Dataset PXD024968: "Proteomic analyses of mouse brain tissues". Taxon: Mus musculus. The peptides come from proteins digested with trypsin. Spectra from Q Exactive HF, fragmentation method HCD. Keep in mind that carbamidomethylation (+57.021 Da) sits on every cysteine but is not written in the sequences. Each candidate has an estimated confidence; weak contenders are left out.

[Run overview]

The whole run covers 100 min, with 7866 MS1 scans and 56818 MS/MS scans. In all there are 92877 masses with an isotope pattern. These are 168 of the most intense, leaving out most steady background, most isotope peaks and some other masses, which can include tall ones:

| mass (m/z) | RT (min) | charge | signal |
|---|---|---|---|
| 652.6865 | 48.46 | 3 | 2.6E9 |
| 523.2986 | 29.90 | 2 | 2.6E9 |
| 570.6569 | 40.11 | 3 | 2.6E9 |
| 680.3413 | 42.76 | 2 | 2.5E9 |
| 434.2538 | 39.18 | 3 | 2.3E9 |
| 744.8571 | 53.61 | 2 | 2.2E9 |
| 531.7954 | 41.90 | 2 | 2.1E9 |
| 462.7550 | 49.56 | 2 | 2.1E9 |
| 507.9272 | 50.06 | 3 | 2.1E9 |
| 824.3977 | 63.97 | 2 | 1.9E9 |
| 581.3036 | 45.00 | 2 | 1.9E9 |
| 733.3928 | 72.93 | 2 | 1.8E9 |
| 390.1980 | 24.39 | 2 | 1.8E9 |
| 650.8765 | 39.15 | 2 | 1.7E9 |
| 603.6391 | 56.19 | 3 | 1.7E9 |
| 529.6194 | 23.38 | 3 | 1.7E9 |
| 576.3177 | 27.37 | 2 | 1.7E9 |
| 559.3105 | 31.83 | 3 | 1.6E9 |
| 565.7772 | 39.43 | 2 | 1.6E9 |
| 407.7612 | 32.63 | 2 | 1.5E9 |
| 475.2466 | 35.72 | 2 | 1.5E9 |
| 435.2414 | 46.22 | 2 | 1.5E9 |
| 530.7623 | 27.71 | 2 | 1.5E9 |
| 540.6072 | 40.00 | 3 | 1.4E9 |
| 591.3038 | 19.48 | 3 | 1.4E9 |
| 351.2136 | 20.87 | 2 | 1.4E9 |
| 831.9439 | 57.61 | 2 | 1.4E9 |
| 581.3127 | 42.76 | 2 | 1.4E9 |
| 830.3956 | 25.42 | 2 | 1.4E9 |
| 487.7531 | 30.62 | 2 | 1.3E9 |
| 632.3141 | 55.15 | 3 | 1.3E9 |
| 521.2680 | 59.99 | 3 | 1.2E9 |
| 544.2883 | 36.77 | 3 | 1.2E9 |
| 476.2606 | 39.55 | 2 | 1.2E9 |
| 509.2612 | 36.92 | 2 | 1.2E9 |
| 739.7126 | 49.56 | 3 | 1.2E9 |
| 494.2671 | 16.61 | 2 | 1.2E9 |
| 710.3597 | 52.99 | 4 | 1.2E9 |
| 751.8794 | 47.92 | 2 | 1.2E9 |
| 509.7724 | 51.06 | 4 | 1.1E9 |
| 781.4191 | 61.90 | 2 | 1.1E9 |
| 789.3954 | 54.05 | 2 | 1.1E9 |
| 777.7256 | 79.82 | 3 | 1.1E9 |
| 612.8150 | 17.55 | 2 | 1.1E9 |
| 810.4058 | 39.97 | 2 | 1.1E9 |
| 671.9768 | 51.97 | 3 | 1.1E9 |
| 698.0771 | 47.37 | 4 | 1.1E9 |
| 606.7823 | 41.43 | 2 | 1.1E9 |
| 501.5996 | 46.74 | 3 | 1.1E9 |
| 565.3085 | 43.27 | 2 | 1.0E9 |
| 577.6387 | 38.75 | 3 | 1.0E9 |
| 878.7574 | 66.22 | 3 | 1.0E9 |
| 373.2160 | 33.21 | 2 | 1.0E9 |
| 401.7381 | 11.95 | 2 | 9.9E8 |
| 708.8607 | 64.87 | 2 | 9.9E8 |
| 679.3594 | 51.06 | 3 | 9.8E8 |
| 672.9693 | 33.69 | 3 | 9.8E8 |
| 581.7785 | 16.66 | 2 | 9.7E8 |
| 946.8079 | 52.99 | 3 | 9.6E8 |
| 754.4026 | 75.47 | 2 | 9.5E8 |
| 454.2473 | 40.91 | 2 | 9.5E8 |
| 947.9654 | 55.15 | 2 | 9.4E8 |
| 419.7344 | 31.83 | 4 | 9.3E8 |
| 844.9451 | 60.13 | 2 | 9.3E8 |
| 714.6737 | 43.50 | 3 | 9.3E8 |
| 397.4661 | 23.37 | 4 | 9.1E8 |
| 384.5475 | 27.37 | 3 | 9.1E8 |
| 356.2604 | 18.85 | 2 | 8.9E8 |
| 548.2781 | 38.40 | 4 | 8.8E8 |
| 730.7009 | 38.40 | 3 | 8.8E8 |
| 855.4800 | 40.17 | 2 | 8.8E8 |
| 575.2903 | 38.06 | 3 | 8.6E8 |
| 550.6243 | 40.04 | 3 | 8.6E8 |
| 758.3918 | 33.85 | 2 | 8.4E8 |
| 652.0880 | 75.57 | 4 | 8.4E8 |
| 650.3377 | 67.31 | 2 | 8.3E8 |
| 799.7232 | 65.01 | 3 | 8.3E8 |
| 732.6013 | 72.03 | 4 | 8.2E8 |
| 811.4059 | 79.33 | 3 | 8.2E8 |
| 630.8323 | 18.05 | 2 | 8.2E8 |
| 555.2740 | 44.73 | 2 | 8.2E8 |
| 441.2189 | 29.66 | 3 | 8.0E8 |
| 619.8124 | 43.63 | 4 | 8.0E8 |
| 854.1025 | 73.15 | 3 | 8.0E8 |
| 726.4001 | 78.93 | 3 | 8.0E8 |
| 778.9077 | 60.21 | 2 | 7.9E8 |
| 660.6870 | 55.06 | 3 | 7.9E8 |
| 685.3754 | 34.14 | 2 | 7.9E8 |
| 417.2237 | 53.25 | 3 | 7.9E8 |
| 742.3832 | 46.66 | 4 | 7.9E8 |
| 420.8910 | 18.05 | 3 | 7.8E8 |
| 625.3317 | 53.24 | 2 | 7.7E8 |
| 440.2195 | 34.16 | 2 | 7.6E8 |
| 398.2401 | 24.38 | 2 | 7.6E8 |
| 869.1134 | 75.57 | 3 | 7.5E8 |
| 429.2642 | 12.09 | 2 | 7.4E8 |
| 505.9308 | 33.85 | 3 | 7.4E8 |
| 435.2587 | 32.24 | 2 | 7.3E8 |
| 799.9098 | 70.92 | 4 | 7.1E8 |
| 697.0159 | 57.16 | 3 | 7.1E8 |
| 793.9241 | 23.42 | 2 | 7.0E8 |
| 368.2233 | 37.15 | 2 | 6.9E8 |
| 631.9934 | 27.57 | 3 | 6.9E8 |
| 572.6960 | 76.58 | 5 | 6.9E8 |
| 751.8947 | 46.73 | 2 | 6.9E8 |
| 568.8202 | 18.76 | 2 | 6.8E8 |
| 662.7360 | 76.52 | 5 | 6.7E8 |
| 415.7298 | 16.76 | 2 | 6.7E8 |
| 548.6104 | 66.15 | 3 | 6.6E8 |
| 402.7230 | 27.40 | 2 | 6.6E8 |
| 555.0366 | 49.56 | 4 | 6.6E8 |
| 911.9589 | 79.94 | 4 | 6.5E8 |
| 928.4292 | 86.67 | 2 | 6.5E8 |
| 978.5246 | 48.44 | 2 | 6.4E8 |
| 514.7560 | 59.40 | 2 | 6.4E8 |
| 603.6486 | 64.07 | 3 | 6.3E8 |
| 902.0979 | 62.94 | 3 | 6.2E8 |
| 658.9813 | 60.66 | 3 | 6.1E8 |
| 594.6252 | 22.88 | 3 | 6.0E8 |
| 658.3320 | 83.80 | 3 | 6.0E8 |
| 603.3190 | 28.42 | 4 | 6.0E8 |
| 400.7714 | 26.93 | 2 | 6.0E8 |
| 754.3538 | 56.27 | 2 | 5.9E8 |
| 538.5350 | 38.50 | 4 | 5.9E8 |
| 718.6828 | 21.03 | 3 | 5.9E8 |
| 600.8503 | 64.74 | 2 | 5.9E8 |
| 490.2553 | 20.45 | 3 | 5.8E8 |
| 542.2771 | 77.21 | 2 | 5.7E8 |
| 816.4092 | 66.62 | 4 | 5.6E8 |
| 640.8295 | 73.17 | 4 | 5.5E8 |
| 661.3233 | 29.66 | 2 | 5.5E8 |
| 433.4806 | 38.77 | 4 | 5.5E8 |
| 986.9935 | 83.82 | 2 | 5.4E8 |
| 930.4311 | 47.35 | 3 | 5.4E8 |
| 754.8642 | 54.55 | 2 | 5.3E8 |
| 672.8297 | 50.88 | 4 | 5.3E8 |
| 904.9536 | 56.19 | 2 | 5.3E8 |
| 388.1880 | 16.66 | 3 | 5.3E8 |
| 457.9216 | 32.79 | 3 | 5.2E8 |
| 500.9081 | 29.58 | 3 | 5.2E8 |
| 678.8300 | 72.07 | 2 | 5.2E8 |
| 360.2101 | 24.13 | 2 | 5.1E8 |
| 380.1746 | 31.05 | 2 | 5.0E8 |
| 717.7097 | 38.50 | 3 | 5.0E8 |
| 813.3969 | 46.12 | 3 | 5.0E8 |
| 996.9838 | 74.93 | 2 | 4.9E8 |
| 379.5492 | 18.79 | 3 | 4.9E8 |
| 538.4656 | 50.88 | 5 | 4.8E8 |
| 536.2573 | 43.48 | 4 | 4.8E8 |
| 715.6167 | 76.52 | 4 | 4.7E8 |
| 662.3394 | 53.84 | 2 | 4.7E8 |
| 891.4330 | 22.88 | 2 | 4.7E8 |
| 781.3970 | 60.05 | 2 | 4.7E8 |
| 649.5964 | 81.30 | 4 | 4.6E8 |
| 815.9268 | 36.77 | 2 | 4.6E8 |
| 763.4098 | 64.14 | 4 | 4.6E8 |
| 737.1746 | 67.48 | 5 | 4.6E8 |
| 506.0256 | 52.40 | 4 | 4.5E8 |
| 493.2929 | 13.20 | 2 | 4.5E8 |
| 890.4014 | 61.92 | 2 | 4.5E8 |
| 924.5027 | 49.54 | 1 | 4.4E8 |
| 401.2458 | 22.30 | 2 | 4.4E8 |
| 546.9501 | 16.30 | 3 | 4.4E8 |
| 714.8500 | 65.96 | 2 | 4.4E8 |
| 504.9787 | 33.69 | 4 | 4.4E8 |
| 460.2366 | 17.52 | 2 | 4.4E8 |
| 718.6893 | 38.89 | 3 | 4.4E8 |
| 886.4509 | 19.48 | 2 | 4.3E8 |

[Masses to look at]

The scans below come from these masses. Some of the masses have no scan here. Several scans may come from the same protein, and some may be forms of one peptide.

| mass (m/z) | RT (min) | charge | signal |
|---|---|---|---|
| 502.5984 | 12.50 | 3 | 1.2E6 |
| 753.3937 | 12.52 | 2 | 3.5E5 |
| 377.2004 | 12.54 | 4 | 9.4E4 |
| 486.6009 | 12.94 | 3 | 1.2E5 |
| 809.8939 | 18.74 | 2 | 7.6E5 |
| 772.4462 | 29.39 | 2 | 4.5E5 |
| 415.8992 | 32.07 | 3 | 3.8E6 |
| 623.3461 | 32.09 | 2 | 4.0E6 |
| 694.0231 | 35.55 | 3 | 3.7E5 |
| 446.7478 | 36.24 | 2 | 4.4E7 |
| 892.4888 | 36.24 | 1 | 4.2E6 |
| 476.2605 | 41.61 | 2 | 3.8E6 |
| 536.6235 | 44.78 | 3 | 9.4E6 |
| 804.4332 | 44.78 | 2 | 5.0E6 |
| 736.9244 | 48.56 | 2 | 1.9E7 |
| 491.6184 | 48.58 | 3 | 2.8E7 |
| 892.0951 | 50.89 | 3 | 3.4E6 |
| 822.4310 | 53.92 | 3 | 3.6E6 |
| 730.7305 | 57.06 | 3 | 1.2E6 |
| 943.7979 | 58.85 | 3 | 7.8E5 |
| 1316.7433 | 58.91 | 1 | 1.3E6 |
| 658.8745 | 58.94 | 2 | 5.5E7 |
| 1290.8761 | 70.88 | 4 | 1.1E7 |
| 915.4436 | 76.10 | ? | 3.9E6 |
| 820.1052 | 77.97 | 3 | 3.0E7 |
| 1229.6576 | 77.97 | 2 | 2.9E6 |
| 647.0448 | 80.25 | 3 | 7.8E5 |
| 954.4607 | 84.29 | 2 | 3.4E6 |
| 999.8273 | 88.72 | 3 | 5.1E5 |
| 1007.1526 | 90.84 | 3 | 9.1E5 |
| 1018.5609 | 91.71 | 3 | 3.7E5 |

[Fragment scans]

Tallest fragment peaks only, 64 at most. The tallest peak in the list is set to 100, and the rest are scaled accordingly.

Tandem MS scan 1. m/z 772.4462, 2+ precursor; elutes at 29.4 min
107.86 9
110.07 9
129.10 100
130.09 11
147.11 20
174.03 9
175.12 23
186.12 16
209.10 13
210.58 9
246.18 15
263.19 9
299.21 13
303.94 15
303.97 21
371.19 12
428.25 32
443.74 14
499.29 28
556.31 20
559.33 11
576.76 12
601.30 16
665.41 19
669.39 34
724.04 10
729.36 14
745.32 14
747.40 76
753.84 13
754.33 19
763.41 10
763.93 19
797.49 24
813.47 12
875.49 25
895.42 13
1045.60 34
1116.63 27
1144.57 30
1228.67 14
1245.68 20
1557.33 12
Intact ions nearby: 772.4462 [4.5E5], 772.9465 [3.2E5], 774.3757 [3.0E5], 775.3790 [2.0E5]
Best match: LGKEAGLKPFEQVK, confident
Peak assignments: {"129.10": "y1-H2O", "130.09": "y1-NH3", "147.11": "y1", "186.12": "int GK", "246.18": "y2", "299.21": "b3", "371.19": "int EAGL", "428.25": "b4", "499.29": "b5", "556.31": "b6", "669.39": "b7", "747.40": "y6", "763.93": "precursor-NH3++", "797.49": "b8", "875.49": "y7", "1045.60": "y9", "1116.63": "y10", "1228.67": "y11-NH3", "1245.68": "y11"}

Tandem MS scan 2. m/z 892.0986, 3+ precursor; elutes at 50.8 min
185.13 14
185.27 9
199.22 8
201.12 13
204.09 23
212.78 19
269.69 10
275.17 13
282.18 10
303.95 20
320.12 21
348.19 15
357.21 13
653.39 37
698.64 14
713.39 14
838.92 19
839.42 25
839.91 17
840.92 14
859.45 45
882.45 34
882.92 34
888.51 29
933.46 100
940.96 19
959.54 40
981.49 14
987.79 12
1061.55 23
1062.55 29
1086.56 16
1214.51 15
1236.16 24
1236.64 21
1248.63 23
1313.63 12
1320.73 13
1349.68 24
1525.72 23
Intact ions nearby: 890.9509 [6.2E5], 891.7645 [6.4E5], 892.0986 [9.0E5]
Best match: no confident match

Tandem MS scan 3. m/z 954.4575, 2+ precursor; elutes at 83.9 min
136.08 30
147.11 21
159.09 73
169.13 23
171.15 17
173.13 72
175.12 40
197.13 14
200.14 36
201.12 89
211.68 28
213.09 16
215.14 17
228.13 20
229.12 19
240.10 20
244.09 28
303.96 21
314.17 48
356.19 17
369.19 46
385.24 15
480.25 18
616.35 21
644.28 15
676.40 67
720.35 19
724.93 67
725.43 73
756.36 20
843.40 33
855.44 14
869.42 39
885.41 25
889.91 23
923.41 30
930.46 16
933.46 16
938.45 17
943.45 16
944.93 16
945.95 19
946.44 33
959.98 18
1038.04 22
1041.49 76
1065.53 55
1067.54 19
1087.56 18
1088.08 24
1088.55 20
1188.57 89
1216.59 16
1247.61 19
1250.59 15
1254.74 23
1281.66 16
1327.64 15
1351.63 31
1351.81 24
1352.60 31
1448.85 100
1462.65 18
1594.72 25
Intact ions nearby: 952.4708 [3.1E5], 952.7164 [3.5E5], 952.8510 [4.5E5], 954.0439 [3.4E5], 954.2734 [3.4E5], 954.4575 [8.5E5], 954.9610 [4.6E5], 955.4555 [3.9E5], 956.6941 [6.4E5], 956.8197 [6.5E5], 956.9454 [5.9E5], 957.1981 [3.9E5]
Best match: SLIDQYFGVEFETTMK, confident
Peak assignments: {"136.08": "immonium Y", "147.11": "y1", "173.13": "a2", "201.12": "b2", "480.25": "y4", "720.35": "b6", "756.36": "y6", "885.41": "y7", "945.95": "precursor-NH3++", "1041.49": "y9", "1188.57": "y10", "1351.63": "y11", "1462.65": "y12-NH3", "1594.72": "y13"}

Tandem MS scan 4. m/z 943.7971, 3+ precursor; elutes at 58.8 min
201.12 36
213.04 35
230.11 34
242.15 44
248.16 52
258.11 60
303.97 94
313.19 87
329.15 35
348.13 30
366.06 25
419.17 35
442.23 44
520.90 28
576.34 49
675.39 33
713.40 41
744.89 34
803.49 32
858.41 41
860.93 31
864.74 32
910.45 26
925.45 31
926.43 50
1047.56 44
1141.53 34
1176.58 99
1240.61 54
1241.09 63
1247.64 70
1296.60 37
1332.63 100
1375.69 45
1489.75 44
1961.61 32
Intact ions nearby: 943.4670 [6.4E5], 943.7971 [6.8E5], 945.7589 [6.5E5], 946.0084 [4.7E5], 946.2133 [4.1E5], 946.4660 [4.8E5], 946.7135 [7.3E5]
Best match: not identified

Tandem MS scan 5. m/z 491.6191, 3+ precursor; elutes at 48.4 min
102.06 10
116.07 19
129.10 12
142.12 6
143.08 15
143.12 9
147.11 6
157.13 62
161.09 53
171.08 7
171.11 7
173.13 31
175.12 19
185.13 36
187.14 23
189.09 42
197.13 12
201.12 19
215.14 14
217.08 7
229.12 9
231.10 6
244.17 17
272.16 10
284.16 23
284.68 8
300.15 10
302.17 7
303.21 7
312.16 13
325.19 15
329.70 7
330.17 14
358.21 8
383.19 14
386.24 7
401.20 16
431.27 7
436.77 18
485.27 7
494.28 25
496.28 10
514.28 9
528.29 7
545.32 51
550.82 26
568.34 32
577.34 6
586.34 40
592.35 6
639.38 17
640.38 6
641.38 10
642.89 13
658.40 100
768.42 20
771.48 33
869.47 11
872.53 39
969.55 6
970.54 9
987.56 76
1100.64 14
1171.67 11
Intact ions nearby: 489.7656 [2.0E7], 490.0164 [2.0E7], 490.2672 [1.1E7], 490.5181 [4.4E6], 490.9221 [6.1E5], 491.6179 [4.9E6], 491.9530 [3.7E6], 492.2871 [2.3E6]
Best match: TSIAIDTIINQKR, confident
Peak assignments: {"157.13": "int IA-CO", "161.09": "a2", "171.08": "b2-H2O", "173.13": "int SI-CO", "175.12": "y1", "185.13": "int IA", "187.14": "int TI-CO", "189.09": "b2", "197.13": "int TI-H2O", "201.12": "int SI", "215.14": "int TI", "217.08": "int DT", "229.12": "int ID", "272.16": "int SIA", "284.16": "b3-H2O", "300.15": "int AID", "302.17": "b3", "303.21": "y2", "312.16": "int IDT-H2O", "329.70": "y5++", "330.17": "int IDT", "386.24": "y6++", "401.20": "int AIDT", "431.27": "y3", "436.77": "y7++", "485.27": "y8-H2O++", "494.28": "y8++", "528.29": "y4-NH3", "545.32": "y4", "550.82": "y9++", "577.34": "y10-H2O++", "586.34": "y10++", "641.38": "y5-NH3", "642.89": "y11++", "658.40": "y5", "771.48": "y6", "872.53": "y7", "969.55": "y8-H2O", "987.56": "y8", "1100.64": "y9", "1171.67": "y10"}

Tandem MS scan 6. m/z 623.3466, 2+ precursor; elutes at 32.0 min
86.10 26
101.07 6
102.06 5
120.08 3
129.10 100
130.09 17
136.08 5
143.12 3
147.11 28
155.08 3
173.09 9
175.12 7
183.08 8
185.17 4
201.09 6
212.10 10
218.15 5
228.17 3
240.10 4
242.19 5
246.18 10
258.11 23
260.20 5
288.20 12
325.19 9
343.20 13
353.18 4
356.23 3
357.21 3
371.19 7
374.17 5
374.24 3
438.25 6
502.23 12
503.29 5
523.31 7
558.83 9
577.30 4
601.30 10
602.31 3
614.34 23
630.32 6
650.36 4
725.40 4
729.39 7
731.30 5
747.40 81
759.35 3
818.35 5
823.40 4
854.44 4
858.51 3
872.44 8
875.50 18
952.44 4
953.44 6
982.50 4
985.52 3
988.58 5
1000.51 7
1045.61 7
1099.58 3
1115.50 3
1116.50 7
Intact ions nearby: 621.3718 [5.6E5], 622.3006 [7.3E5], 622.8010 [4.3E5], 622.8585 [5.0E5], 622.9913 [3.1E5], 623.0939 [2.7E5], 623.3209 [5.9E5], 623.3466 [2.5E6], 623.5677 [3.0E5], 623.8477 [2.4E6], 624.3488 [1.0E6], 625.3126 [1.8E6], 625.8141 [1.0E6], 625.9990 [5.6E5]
Compared with scan 1, the neutral mass is about 298.20 Da lighter. Recurring here: that scan's y1, y2, y6, y7 and y9. Moved by the same mass: scan 1's b5 to 201.09 (b2 here), b6 to 258.11 (b3 here), b7 to 371.19 (b4 here).
Best match: EAGLKPFEQVK, confident
Peak assignments: {"86.10": "immonium L/I", "101.07": "immonium Q", "102.06": "a1", "120.08": "immonium F", "129.10": "y1-H2O", "130.09": "y1-NH3", "147.11": "y1", "173.09": "a2", "183.08": "b2-H2O", "201.09": "b2", "228.17": "y2-H2O", "240.10": "b3-H2O", "242.19": "int LK", "246.18": "y2", "258.11": "b3", "343.20": "a4", "353.18": "b4-H2O", "356.23": "y3-H2O", "357.21": "y3-NH3", "371.19": "b4", "374.17": "int PFE", "374.24": "y3", "438.25": "y7++", "523.31": "y9++", "558.83": "y10++", "601.30": "int PFEQV", "614.34": "precursor-H2O++", "650.36": "y5", "725.40": "b7-H2O", "729.39": "y6-H2O", "747.40": "y6", "854.44": "b8-H2O", "872.44": "b8", "875.50": "y7", "982.50": "b9-H2O", "988.58": "y8", "1000.51": "b9", "1045.61": "y9", "1099.58": "b10"}

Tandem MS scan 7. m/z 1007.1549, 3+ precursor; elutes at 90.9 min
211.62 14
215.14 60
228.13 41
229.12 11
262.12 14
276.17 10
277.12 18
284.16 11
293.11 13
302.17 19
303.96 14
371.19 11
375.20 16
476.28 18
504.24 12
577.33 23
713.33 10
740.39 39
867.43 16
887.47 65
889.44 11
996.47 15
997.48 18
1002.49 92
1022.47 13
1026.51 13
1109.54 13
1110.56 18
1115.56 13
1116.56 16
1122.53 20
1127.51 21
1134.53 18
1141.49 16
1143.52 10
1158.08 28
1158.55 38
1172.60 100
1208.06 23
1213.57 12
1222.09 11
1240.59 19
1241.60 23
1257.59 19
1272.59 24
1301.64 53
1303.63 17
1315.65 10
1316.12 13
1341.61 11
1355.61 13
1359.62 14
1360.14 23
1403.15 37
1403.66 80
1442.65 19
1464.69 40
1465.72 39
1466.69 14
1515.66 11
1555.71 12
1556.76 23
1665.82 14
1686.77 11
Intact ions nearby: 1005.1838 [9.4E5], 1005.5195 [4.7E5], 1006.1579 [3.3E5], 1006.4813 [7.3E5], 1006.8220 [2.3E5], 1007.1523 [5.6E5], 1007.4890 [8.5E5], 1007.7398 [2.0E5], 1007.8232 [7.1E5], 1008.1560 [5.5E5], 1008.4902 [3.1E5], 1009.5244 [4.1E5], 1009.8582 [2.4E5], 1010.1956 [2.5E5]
Best match: TLSSSTQASIEIDSLYEGIDFYTSITR, carrying a sodium ion in place of a proton (+21.982 Da) at an undetermined site, fairly confident
Peak assignments: {"215.14": "b2", "229.12": "int ID", "276.17": "y2", "284.16": "b3-H2O", "293.11": "int YE", "302.17": "b3", "371.19": "b4-H2O", "476.28": "y4", "577.33": "y5", "740.39": "y6", "887.47": "y7", "1002.49": "y8", "1022.47": "y17++", "1115.56": "y9", "1116.56": "y9 isotope", "1122.53": "y19++", "1127.51": "b11", "1172.60": "y10", "1213.57": "y21-NH3++", "1222.09": "y21++", "1240.59": "b12", "1241.60": "b12 isotope", "1272.59": "y22++", "1301.64": "y11", "1316.12": "y23++", "1355.61": "b13", "1359.62": "y24++", "1403.15": "y25++", "1403.66": "y25++ isotope", "1442.65": "b14", "1464.69": "y12"}

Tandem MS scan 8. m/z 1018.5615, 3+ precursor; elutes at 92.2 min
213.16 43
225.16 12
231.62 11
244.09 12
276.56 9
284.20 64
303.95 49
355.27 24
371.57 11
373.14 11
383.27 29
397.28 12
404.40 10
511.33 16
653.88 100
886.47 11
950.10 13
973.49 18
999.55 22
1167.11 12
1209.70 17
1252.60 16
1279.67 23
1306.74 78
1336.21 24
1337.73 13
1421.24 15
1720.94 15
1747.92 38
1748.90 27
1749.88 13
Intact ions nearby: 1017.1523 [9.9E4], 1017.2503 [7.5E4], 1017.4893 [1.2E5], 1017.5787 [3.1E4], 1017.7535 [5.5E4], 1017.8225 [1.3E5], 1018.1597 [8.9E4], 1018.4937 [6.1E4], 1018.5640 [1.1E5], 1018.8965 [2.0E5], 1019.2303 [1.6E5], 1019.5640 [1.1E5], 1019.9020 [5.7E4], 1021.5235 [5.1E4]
Best match: IVAVIGAVVDVQFDEGLPPILNALEVQGR plus a sodium ion in place of a proton (+21.982 Da), site not determined, tentative
Peak assignments: {"213.16": "b2", "284.20": "b3", "355.27": "a4", "383.27": "b4", "653.88": "y12++", "886.47": "y8", "999.55": "y9", "1209.70": "y11", "1279.67": "y24++", "1306.74": "y12", "1336.21": "y25++", "1421.24": "y27++", "1720.94": "y16", "1747.92": "b17"}

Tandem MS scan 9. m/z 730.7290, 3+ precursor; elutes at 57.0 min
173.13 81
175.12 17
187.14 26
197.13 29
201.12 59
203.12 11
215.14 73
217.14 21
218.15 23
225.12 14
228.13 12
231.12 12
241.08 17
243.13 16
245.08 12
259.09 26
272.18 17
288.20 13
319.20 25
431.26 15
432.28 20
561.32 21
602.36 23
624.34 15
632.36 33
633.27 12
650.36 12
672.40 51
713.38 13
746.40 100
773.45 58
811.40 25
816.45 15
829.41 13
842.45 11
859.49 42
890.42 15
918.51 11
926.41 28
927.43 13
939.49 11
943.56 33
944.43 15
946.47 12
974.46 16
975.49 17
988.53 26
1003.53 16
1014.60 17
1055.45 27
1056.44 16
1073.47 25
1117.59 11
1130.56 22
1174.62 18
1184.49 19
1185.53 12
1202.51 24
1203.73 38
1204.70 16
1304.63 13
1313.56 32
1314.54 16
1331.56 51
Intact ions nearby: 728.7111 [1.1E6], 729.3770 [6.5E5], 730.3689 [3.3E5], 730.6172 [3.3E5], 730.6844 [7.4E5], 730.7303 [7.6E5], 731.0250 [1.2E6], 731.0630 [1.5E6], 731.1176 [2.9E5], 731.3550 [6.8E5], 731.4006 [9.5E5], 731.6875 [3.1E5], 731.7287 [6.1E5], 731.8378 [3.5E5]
Best match: TVLTGTKDTVCAGLTGAINVAK, fairly confident
Peak assignments: {"173.13": "a2", "201.12": "b2", "218.15": "y2", "431.26": "y4", "672.40": "y7", "773.45": "y8", "816.45": "b8", "943.56": "y10", "1014.60": "y11", "1174.62": "y12"}
Probably mixed in: ELTERAEDEEEINAELTAK, charge 3, m/z 730.68; its peaks: b2 243.13, y3 319.20, y4 432.28, y5 561.32, y6 632.36, y7 746.40, y8 859.49, b8 944.43, y9 988.53, b9 1073.47, b11 1331.56

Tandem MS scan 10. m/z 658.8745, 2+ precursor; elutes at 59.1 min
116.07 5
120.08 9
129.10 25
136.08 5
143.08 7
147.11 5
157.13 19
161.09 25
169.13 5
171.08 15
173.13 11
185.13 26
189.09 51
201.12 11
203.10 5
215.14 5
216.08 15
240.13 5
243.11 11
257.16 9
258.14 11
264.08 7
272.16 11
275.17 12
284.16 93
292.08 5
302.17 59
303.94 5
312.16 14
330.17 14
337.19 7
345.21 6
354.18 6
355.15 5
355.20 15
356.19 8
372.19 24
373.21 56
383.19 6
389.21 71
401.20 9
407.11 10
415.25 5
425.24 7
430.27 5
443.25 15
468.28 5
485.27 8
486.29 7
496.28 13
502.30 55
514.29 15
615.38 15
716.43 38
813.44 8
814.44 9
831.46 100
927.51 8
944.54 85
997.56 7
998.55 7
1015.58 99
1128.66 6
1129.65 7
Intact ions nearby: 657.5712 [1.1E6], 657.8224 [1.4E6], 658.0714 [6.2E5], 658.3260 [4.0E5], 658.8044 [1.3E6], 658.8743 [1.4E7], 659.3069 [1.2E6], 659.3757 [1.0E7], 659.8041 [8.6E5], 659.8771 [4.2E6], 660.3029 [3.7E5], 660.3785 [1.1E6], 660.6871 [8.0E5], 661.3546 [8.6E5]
Relative to scan 5, the neutral mass is about 156.10 Da lighter. The peaks in common include scan 5's b2 and b3. Shifted by that mass: scan 5's y2 to 147.11 (y1 here), y3 to 275.17 (y2 here), y4 to 389.21 (y3 here), y5 to 502.30 (y4 here), y6 to 615.38 (y5 here).
Best match: TSIAIDTIINQK, confident
Peak assignments: {"129.10": "y1-H2O", "147.11": "y1", "157.13": "int IA-CO", "161.09": "a2", "171.08": "b2-H2O", "173.13": "int SI-CO", "185.13": "int IA", "189.09": "b2", "201.12": "int SI", "215.14": "int TI", "243.11": "int NQ", "257.16": "y2-H2O", "258.14": "y2-NH3", "272.16": "int SIA", "275.17": "y2", "284.16": "b3-H2O", "302.17": "b3", "312.16": "int IDT-H2O", "330.17": "int IDT", "345.21": "a4", "355.20": "b4-H2O", "356.19": "int INQ", "372.19": "y3-NH3", "373.21": "b4", "389.21": "y3", "401.20": "int AIDT", "443.25": "int IDTI", "468.28": "b5-H2O", "485.27": "y4-NH3", "486.29": "b5", "502.30": "y4", "615.38": "y5", "716.43": "y6", "813.44": "y7-H2O", "831.46": "y7", "927.51": "y8-NH3", "944.54": "y8", "997.56": "y9-H2O", "998.55": "y9-NH3", "1015.58": "y9", "1128.66": "y10"}

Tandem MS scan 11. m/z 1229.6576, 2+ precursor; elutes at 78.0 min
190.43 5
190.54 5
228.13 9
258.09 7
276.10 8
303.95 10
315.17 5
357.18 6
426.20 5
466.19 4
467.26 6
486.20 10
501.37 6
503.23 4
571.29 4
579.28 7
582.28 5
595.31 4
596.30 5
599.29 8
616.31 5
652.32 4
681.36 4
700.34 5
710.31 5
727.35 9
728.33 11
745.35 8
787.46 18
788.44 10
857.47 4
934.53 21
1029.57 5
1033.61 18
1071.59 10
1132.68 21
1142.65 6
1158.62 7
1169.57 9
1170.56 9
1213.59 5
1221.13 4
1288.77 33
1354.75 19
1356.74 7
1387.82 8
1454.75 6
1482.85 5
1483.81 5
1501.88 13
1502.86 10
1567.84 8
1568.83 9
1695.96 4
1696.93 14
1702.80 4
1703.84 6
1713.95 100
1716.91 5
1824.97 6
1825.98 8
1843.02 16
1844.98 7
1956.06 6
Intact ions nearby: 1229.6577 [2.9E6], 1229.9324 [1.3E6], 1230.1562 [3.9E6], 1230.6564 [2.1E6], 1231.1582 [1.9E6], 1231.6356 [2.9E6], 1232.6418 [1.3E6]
Best match: GMSLNLEPDNVGVVVFGNDKLIK, confident
Peak assignments: {"228.13": "int LN", "258.09": "b3-H2O", "276.10": "b3", "315.17": "int SLN", "357.18": "int NLE", "426.20": "int PDNV", "486.20": "b5-NH3", "501.37": "y4", "503.23": "b5", "582.28": "int PDNVGV", "599.29": "b6-NH3", "616.31": "b6", "727.35": "b7-H2O", "728.33": "b7-NH3", "745.35": "b7", "787.46": "y7", "857.47": "y16++", "934.53": "y8", "1033.61": "y9", "1132.68": "y10", "1170.56": "b11", "1221.13": "precursor-NH3++", "1288.77": "y12", "1387.82": "y13", "1501.88": "y14", "1695.96": "y16-H2O", "1696.93": "y16-NH3", "1713.95": "y16", "1824.97": "y17-H2O", "1825.98": "y17-NH3", "1843.02": "y17", "1956.06": "y18"}

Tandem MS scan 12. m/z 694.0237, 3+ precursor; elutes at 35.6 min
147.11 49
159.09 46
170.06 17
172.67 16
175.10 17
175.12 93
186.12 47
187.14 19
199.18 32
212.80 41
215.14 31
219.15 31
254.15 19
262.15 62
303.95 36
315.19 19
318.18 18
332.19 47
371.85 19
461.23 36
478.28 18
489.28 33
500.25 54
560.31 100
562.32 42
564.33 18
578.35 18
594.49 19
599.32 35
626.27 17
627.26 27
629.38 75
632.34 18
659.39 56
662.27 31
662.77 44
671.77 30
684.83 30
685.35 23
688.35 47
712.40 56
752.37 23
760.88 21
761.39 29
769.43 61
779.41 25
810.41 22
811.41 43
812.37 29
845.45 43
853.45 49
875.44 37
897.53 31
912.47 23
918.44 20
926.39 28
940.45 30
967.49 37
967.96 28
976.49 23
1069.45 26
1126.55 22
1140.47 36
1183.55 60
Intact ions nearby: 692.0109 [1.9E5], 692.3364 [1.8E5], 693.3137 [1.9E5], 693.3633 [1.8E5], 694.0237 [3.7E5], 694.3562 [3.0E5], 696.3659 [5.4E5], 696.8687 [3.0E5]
Best match: RVEDVLGKGWENHVEGQK, confident
Peak assignments: {"147.11": "y1", "159.09": "immonium W", "332.19": "y3", "461.23": "y4", "500.25": "b4", "560.31": "y5", "599.32": "b5", "684.83": "y12++", "688.35": "precursor-NH3+++", "712.40": "b6", "752.37": "b13-NH3++", "760.88": "b13++", "769.43": "b7", "810.41": "b14++", "811.41": "y7", "897.53": "b8", "940.45": "y8", "967.49": "b17++", "1183.55": "y10"}

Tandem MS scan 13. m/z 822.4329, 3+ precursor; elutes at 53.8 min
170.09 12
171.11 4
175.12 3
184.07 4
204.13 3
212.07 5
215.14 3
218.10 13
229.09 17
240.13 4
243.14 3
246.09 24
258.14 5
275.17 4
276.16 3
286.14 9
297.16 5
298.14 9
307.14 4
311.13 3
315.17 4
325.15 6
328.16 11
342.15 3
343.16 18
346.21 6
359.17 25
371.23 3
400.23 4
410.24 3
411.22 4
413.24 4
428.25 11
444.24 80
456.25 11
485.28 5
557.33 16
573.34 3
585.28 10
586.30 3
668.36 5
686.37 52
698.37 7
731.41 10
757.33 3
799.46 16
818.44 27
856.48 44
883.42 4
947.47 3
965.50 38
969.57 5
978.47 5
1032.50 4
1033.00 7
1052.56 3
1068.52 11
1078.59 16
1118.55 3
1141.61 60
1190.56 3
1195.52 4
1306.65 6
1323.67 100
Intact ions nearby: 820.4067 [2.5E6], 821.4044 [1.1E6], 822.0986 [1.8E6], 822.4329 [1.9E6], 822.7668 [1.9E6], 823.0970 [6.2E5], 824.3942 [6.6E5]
Best match: no peptide assigned

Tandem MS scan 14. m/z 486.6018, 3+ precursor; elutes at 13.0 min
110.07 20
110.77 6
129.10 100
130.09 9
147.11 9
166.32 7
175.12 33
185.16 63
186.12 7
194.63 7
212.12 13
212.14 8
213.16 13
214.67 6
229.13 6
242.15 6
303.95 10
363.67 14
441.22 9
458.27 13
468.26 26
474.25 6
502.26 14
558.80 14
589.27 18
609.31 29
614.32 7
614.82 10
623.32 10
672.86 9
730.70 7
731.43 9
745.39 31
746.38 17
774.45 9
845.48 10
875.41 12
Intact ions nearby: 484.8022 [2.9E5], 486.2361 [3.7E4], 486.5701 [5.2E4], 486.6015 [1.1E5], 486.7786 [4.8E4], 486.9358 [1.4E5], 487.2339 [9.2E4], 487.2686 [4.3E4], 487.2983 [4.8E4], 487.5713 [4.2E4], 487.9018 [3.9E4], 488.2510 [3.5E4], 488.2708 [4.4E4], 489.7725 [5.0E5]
Best match: LVELKEHPAHER, confident
Peak assignments: {"110.07": "immonium H", "175.12": "y1", "185.16": "a2", "213.16": "b2", "441.22": "y3", "502.26": "y8++", "558.80": "y9++", "609.31": "y5", "614.32": "y10-H2O++", "614.82": "y10-H2O++ isotope", "623.32": "y10++", "672.86": "y11++", "746.38": "y6", "875.41": "y7"}

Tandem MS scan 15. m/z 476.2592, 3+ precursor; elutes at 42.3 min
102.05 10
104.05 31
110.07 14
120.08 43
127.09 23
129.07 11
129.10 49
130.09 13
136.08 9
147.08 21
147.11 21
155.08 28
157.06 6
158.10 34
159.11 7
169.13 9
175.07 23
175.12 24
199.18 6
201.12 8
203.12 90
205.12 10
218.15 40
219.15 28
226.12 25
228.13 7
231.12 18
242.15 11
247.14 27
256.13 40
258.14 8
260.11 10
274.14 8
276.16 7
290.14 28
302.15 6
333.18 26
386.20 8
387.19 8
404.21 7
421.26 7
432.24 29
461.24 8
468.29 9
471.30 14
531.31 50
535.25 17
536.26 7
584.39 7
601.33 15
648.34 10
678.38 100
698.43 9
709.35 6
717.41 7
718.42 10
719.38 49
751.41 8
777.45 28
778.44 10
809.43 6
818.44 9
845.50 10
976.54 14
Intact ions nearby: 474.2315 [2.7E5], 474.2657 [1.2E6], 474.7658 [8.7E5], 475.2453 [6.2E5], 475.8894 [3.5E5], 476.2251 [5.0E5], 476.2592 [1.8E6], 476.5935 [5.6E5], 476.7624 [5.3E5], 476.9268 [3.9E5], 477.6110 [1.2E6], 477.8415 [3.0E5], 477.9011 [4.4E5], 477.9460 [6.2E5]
Best match: GPAPQMFNLARPK, confident
Peak assignments: {"104.05": "immonium M", "120.08": "immonium F", "127.09": "a2", "129.10": "y1-H2O", "130.09": "y1-NH3", "147.11": "y1", "155.08": "b2", "226.12": "b3", "471.30": "y4", "584.39": "y5", "601.33": "y10++", "698.43": "y6", "845.50": "y7", "976.54": "y8"}
Probably mixed in: SSVFVVDAK, charge 2, m/z 476.26; its peaks: b2 175.07, y2 218.15, b3 274.14, y3 333.18, y4 432.24, y5 531.31, y6 678.38, y7 777.45

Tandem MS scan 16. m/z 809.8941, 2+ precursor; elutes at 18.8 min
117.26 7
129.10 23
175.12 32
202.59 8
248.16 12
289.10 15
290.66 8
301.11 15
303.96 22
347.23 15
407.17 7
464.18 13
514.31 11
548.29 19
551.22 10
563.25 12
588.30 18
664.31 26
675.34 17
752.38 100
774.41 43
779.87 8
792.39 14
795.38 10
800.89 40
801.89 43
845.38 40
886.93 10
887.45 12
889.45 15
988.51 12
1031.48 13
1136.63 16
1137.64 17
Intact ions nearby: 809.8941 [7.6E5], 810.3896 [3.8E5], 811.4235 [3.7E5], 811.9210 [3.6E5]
Best match: DSSGQRVDVSPTSQR, confident
Peak assignments: {"175.12": "y1", "588.30": "y5", "675.34": "y6", "752.38": "y14++", "774.41": "y7", "800.89": "precursor-H2O++", "845.38": "b8", "889.45": "y8", "988.51": "y9", "1031.48": "b10"}

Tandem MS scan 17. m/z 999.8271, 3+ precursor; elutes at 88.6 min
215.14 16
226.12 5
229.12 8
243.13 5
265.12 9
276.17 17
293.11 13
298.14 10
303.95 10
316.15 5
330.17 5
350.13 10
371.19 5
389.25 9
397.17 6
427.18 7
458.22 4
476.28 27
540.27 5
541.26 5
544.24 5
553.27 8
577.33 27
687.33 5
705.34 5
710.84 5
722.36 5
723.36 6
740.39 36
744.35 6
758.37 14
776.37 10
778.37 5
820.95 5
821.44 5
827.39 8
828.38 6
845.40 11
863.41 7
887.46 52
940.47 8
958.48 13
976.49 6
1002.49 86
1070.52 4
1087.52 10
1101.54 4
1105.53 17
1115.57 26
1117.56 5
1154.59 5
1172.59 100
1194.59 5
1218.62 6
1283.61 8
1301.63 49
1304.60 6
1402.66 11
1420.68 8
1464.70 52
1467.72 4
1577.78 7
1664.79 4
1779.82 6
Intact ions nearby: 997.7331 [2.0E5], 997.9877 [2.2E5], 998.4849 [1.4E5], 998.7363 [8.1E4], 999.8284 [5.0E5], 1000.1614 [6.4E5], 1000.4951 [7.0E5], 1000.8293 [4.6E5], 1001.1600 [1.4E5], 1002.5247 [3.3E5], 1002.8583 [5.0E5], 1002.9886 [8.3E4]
Against scan 7, this peptide measures about 21.98 Da lighter. Shared peaks include that scan's y5, y6, y7, y8, y9, y10, y11 and y12. Moved by the same mass: that scan's b11 to 1105.53, b12 to 1218.62, b14 to 1420.68.
Best match: TLSSSTQASIEIDSLYEGIDFYTSITR, confident
Peak assignments: {"215.14": "b2", "229.12": "int ID", "243.13": "int IE", "265.12": "int YT", "276.17": "y2", "293.11": "int YE", "298.14": "int IDS-H2O", "316.15": "int IDS", "330.17": "int SIE", "350.13": "int YEG", "371.19": "b4-H2O", "389.25": "y3", "458.22": "b5-H2O", "476.28": "y4", "577.33": "y5", "687.33": "b7-H2O", "705.34": "b7", "723.36": "y6-NH3", "740.39": "y6", "758.37": "b8-H2O", "776.37": "b8", "845.40": "b9-H2O", "863.41": "b9", "887.46": "y7", "958.48": "b10-H2O", "976.49": "b10", "1002.49": "y8", "1087.52": "b11-H2O", "1105.53": "b11", "1115.57": "y9", "1154.59": "y10-H2O", "1172.59": "y10", "1218.62": "b12", "1283.61": "y11-H2O", "1301.63": "y11", "1402.66": "b14-H2O", "1420.68": "b14", "1464.70": "y12", "1577.78": "y13", "1664.79": "y14", "1779.82": "y15"}

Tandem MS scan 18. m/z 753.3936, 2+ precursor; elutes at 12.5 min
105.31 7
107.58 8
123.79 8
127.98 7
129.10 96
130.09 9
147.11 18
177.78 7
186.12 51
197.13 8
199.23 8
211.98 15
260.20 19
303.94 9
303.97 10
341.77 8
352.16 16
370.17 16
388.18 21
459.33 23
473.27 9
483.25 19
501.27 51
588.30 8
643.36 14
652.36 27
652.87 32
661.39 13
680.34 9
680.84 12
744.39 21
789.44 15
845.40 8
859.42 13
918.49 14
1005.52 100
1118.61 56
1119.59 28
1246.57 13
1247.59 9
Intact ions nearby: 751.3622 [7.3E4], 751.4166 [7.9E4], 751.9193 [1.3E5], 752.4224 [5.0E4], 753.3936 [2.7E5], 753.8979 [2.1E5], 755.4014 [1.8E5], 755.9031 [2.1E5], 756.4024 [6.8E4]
Best match: SDGKISEQSDAKLK, confident
Peak assignments: {"129.10": "y1-H2O", "130.09": "y1-NH3", "147.11": "y1", "186.12": "int GK", "260.20": "y2", "370.17": "b4-H2O", "388.18": "b4", "459.33": "y4", "473.27": "a5", "483.25": "b5-H2O", "501.27": "b5", "588.30": "b6", "643.36": "y12-H2O++", "652.36": "y12++", "661.39": "y6", "680.34": "b13++", "680.84": "b13++ isotope", "744.39": "precursor-H2O++", "789.44": "y7", "845.40": "b8", "918.49": "y8", "1005.52": "y9", "1118.61": "y10"}

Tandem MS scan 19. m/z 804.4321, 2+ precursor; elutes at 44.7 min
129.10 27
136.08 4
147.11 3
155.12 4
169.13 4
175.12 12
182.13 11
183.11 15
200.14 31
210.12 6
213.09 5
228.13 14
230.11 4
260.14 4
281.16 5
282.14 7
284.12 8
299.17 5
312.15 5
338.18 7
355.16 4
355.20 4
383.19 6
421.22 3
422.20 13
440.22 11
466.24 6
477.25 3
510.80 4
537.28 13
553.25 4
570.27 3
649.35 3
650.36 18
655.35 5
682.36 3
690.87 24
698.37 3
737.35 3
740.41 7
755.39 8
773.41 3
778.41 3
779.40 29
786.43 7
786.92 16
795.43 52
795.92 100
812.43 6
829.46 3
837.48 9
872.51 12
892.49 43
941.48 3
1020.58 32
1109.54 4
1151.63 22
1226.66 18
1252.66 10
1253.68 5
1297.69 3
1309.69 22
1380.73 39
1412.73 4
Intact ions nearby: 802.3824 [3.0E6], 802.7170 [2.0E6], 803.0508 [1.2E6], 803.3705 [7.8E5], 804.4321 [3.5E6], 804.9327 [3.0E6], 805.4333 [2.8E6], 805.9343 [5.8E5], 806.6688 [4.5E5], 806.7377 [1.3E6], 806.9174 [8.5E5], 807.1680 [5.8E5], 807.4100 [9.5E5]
Best match: QVAGTMKLELAQYR, confident
Peak assignments: {"136.08": "immonium Y", "175.12": "y1", "200.14": "a2", "210.12": "b2-H2O", "228.13": "b2", "230.11": "int AGT", "260.14": "int MK", "281.16": "b3-H2O", "282.14": "b3-NH3", "299.17": "b3", "338.18": "y2", "440.22": "b5-NH3", "466.24": "y3", "510.80": "y8++", "537.28": "y4", "570.27": "b6-H2O", "650.36": "y5", "655.35": "y11++", "682.36": "y12-NH3++", "690.87": "y12++", "698.37": "b7-H2O", "740.41": "y13++", "779.40": "y6", "795.43": "precursor-H2O++", "795.92": "precursor-NH3++", "812.43": "b8-NH3", "829.46": "b8", "892.49": "y7", "941.48": "b9-NH3", "1020.58": "y8", "1151.63": "y9", "1252.66": "y10", "1309.69": "y11", "1380.73": "y12"}
Probably mixed in: VPDAPEQPVVTEVTK, charge 2, m/z 804.93; its peaks: y1 147.11, b3 312.15, b4 383.19, b7 737.35, y8 872.51, y11 1226.66, y12 1297.69, y13 1412.73

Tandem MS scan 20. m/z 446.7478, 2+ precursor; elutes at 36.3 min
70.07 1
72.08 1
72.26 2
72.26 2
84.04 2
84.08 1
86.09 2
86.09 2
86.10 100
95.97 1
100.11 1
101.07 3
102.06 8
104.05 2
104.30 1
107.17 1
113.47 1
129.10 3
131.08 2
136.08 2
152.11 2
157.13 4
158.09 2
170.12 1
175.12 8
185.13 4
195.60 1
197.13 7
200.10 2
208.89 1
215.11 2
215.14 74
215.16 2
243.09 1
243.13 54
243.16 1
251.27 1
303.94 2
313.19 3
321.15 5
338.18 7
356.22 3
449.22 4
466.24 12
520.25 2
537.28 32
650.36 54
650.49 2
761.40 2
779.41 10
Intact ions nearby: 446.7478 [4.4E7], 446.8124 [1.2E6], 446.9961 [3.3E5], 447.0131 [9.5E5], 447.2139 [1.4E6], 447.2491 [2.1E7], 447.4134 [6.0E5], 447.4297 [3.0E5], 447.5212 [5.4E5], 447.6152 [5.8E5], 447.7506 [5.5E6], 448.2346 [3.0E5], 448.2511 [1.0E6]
Relative to scan 19, this peptide measures about 715.37 Da lighter. Recurring here: scan 19's y1, y2, y3, y4, y5 and y6.
Best match: LELAQYR, confident
Peak assignments: {"84.04": "immonium E-H2O", "86.10": "immonium L/I", "101.07": "immonium Q", "102.06": "immonium E", "136.08": "immonium Y", "157.13": "int LA-CO", "158.09": "y1-NH3", "175.12": "y1", "185.13": "int LA", "200.10": "int AQ", "215.14": "a2", "243.13": "b2", "313.19": "int LAQ", "321.15": "y2-NH3", "338.18": "y2", "356.22": "b3", "449.22": "y3-NH3", "466.24": "y3", "520.25": "y4-NH3", "537.28": "y4", "650.36": "y5", "779.41": "y6"}

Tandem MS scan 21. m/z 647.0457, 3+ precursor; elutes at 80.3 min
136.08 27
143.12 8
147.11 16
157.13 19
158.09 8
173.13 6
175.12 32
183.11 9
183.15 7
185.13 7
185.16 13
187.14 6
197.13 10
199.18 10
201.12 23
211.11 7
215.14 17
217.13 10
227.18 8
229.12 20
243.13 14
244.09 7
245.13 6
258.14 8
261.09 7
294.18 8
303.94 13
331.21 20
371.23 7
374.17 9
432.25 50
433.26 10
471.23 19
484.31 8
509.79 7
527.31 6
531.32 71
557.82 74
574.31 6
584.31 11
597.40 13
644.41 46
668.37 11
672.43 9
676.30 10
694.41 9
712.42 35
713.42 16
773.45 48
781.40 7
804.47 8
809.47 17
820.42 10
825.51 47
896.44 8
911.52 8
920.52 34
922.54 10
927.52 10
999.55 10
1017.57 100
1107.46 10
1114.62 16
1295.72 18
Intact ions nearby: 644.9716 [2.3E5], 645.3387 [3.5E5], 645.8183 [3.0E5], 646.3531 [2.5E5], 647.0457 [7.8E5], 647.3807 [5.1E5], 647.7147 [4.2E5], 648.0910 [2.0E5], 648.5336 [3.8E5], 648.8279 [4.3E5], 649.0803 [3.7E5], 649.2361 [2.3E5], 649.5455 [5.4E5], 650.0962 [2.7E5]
Best match: LKELIDLPPFEIVTGVR, confident
Peak assignments: {"158.09": "y1-NH3", "173.13": "int VT-CO", "175.12": "y1", "183.11": "int VT-H2O", "199.18": "int LI-CO", "201.12": "int VT", "215.14": "int EL-CO", "217.13": "int PF-CO", "227.18": "int LI", "229.12": "int ID", "243.13": "int EL", "245.13": "int PF", "258.14": "int KE", "331.21": "y3", "371.23": "b3", "374.17": "int PFE", "432.25": "y4", "471.23": "int PPFE", "484.31": "b4", "531.32": "y5", "557.82": "y10++", "597.40": "b5", "644.41": "y6", "694.41": "b6-H2O", "712.42": "b6", "773.45": "y7", "825.51": "b7", "920.52": "y8", "999.55": "y9-H2O", "1017.57": "y9", "1114.62": "y10", "1295.72": "b11"}

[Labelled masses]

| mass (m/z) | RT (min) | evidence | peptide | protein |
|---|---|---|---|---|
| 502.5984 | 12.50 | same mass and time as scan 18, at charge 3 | SDGKISEQSDAKLK | Atp5f1a |
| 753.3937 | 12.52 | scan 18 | SDGKISEQSDAKLK | Atp5f1a |
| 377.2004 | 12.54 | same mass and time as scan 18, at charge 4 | SDGKISEQSDAKLK | Atp5f1a |
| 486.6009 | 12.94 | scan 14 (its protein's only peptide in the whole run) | LVELKEHPAHER | Copb1 (rests on one peptide) |
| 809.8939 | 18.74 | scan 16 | DSSGQRVDVSPTSQR | Aco2 |
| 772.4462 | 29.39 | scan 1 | LGKEAGLKPFEQVK | Acsl1 |
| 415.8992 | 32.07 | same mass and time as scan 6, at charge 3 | EAGLKPFEQVK | Acsl1 |
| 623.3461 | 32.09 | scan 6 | EAGLKPFEQVK | Acsl1 |
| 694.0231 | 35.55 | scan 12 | RVEDVLGKGWENHVEGQK | Dync1h1 |
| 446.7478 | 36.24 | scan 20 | LELAQYR | Atp5f1a |
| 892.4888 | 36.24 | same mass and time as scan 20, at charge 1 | LELAQYR | Atp5f1a |
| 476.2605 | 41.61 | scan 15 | GPAPQMFNLARPK | Mypn |
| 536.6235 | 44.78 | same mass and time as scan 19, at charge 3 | QVAGTMKLELAQYR | Atp5f1a |
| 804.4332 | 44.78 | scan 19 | QVAGTMKLELAQYR | Atp5f1a |
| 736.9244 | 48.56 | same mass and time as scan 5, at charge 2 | TSIAIDTIINQKR | Atp5f1a |
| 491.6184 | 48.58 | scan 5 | TSIAIDTIINQKR | Atp5f1a |
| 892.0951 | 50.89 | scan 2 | unknown | - |
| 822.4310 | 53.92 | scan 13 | unknown | - |
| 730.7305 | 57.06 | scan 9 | TVLTGTKDTVCAGLTGAINVAK | Plin4 |
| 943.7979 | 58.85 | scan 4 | unknown | - |
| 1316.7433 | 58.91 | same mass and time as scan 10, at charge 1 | TSIAIDTIINQK | Atp5f1a |
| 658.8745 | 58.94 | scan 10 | TSIAIDTIINQK | Atp5f1a |
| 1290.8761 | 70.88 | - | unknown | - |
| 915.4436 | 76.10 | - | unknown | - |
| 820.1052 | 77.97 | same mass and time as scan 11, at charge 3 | GMSLNLEPDNVGVVVFGNDKLIK | Atp5f1a |
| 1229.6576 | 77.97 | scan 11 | GMSLNLEPDNVGVVVFGNDKLIK | Atp5f1a |
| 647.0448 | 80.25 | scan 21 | LKELIDLPPFEIVTGVR | Apobec2 |
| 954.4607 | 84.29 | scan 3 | SLIDQYFGVEFETTMK | Usp14 |
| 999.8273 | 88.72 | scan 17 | TLSSSTQASIEIDSLYEGIDFYTSITR | Hspa8 |
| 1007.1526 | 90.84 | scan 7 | TLSSSTQASIEIDSLYEGIDFYTSITR, carrying a sodium ion in place of a proton (+21.982 Da) at an undetermined site | Hspa8 |
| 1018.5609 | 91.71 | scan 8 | IVAVIGAVVDVQFDEGLPPILNALEVQGR plus a sodium ion in place of a proton (+21.982 Da), site not determined (only a guess) | Atp5f1b, if the peptide is right |

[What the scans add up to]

- Scans 1 and 6: 2 peptides of Long-chain-fatty-acid--CoA ligase 1 (Acsl1, P41216). These scans cover residues 642-655 of its 699 residues.
- Scans 5, 10, 11, 18, 19 and 20: 6 peptides of ATP synthase F(1) complex subunit alpha, mitochondrial (Atp5f1a, Q03265). These scans cover residues 104-126, 219-231, 428-441 and 528-541 of its 553 residues.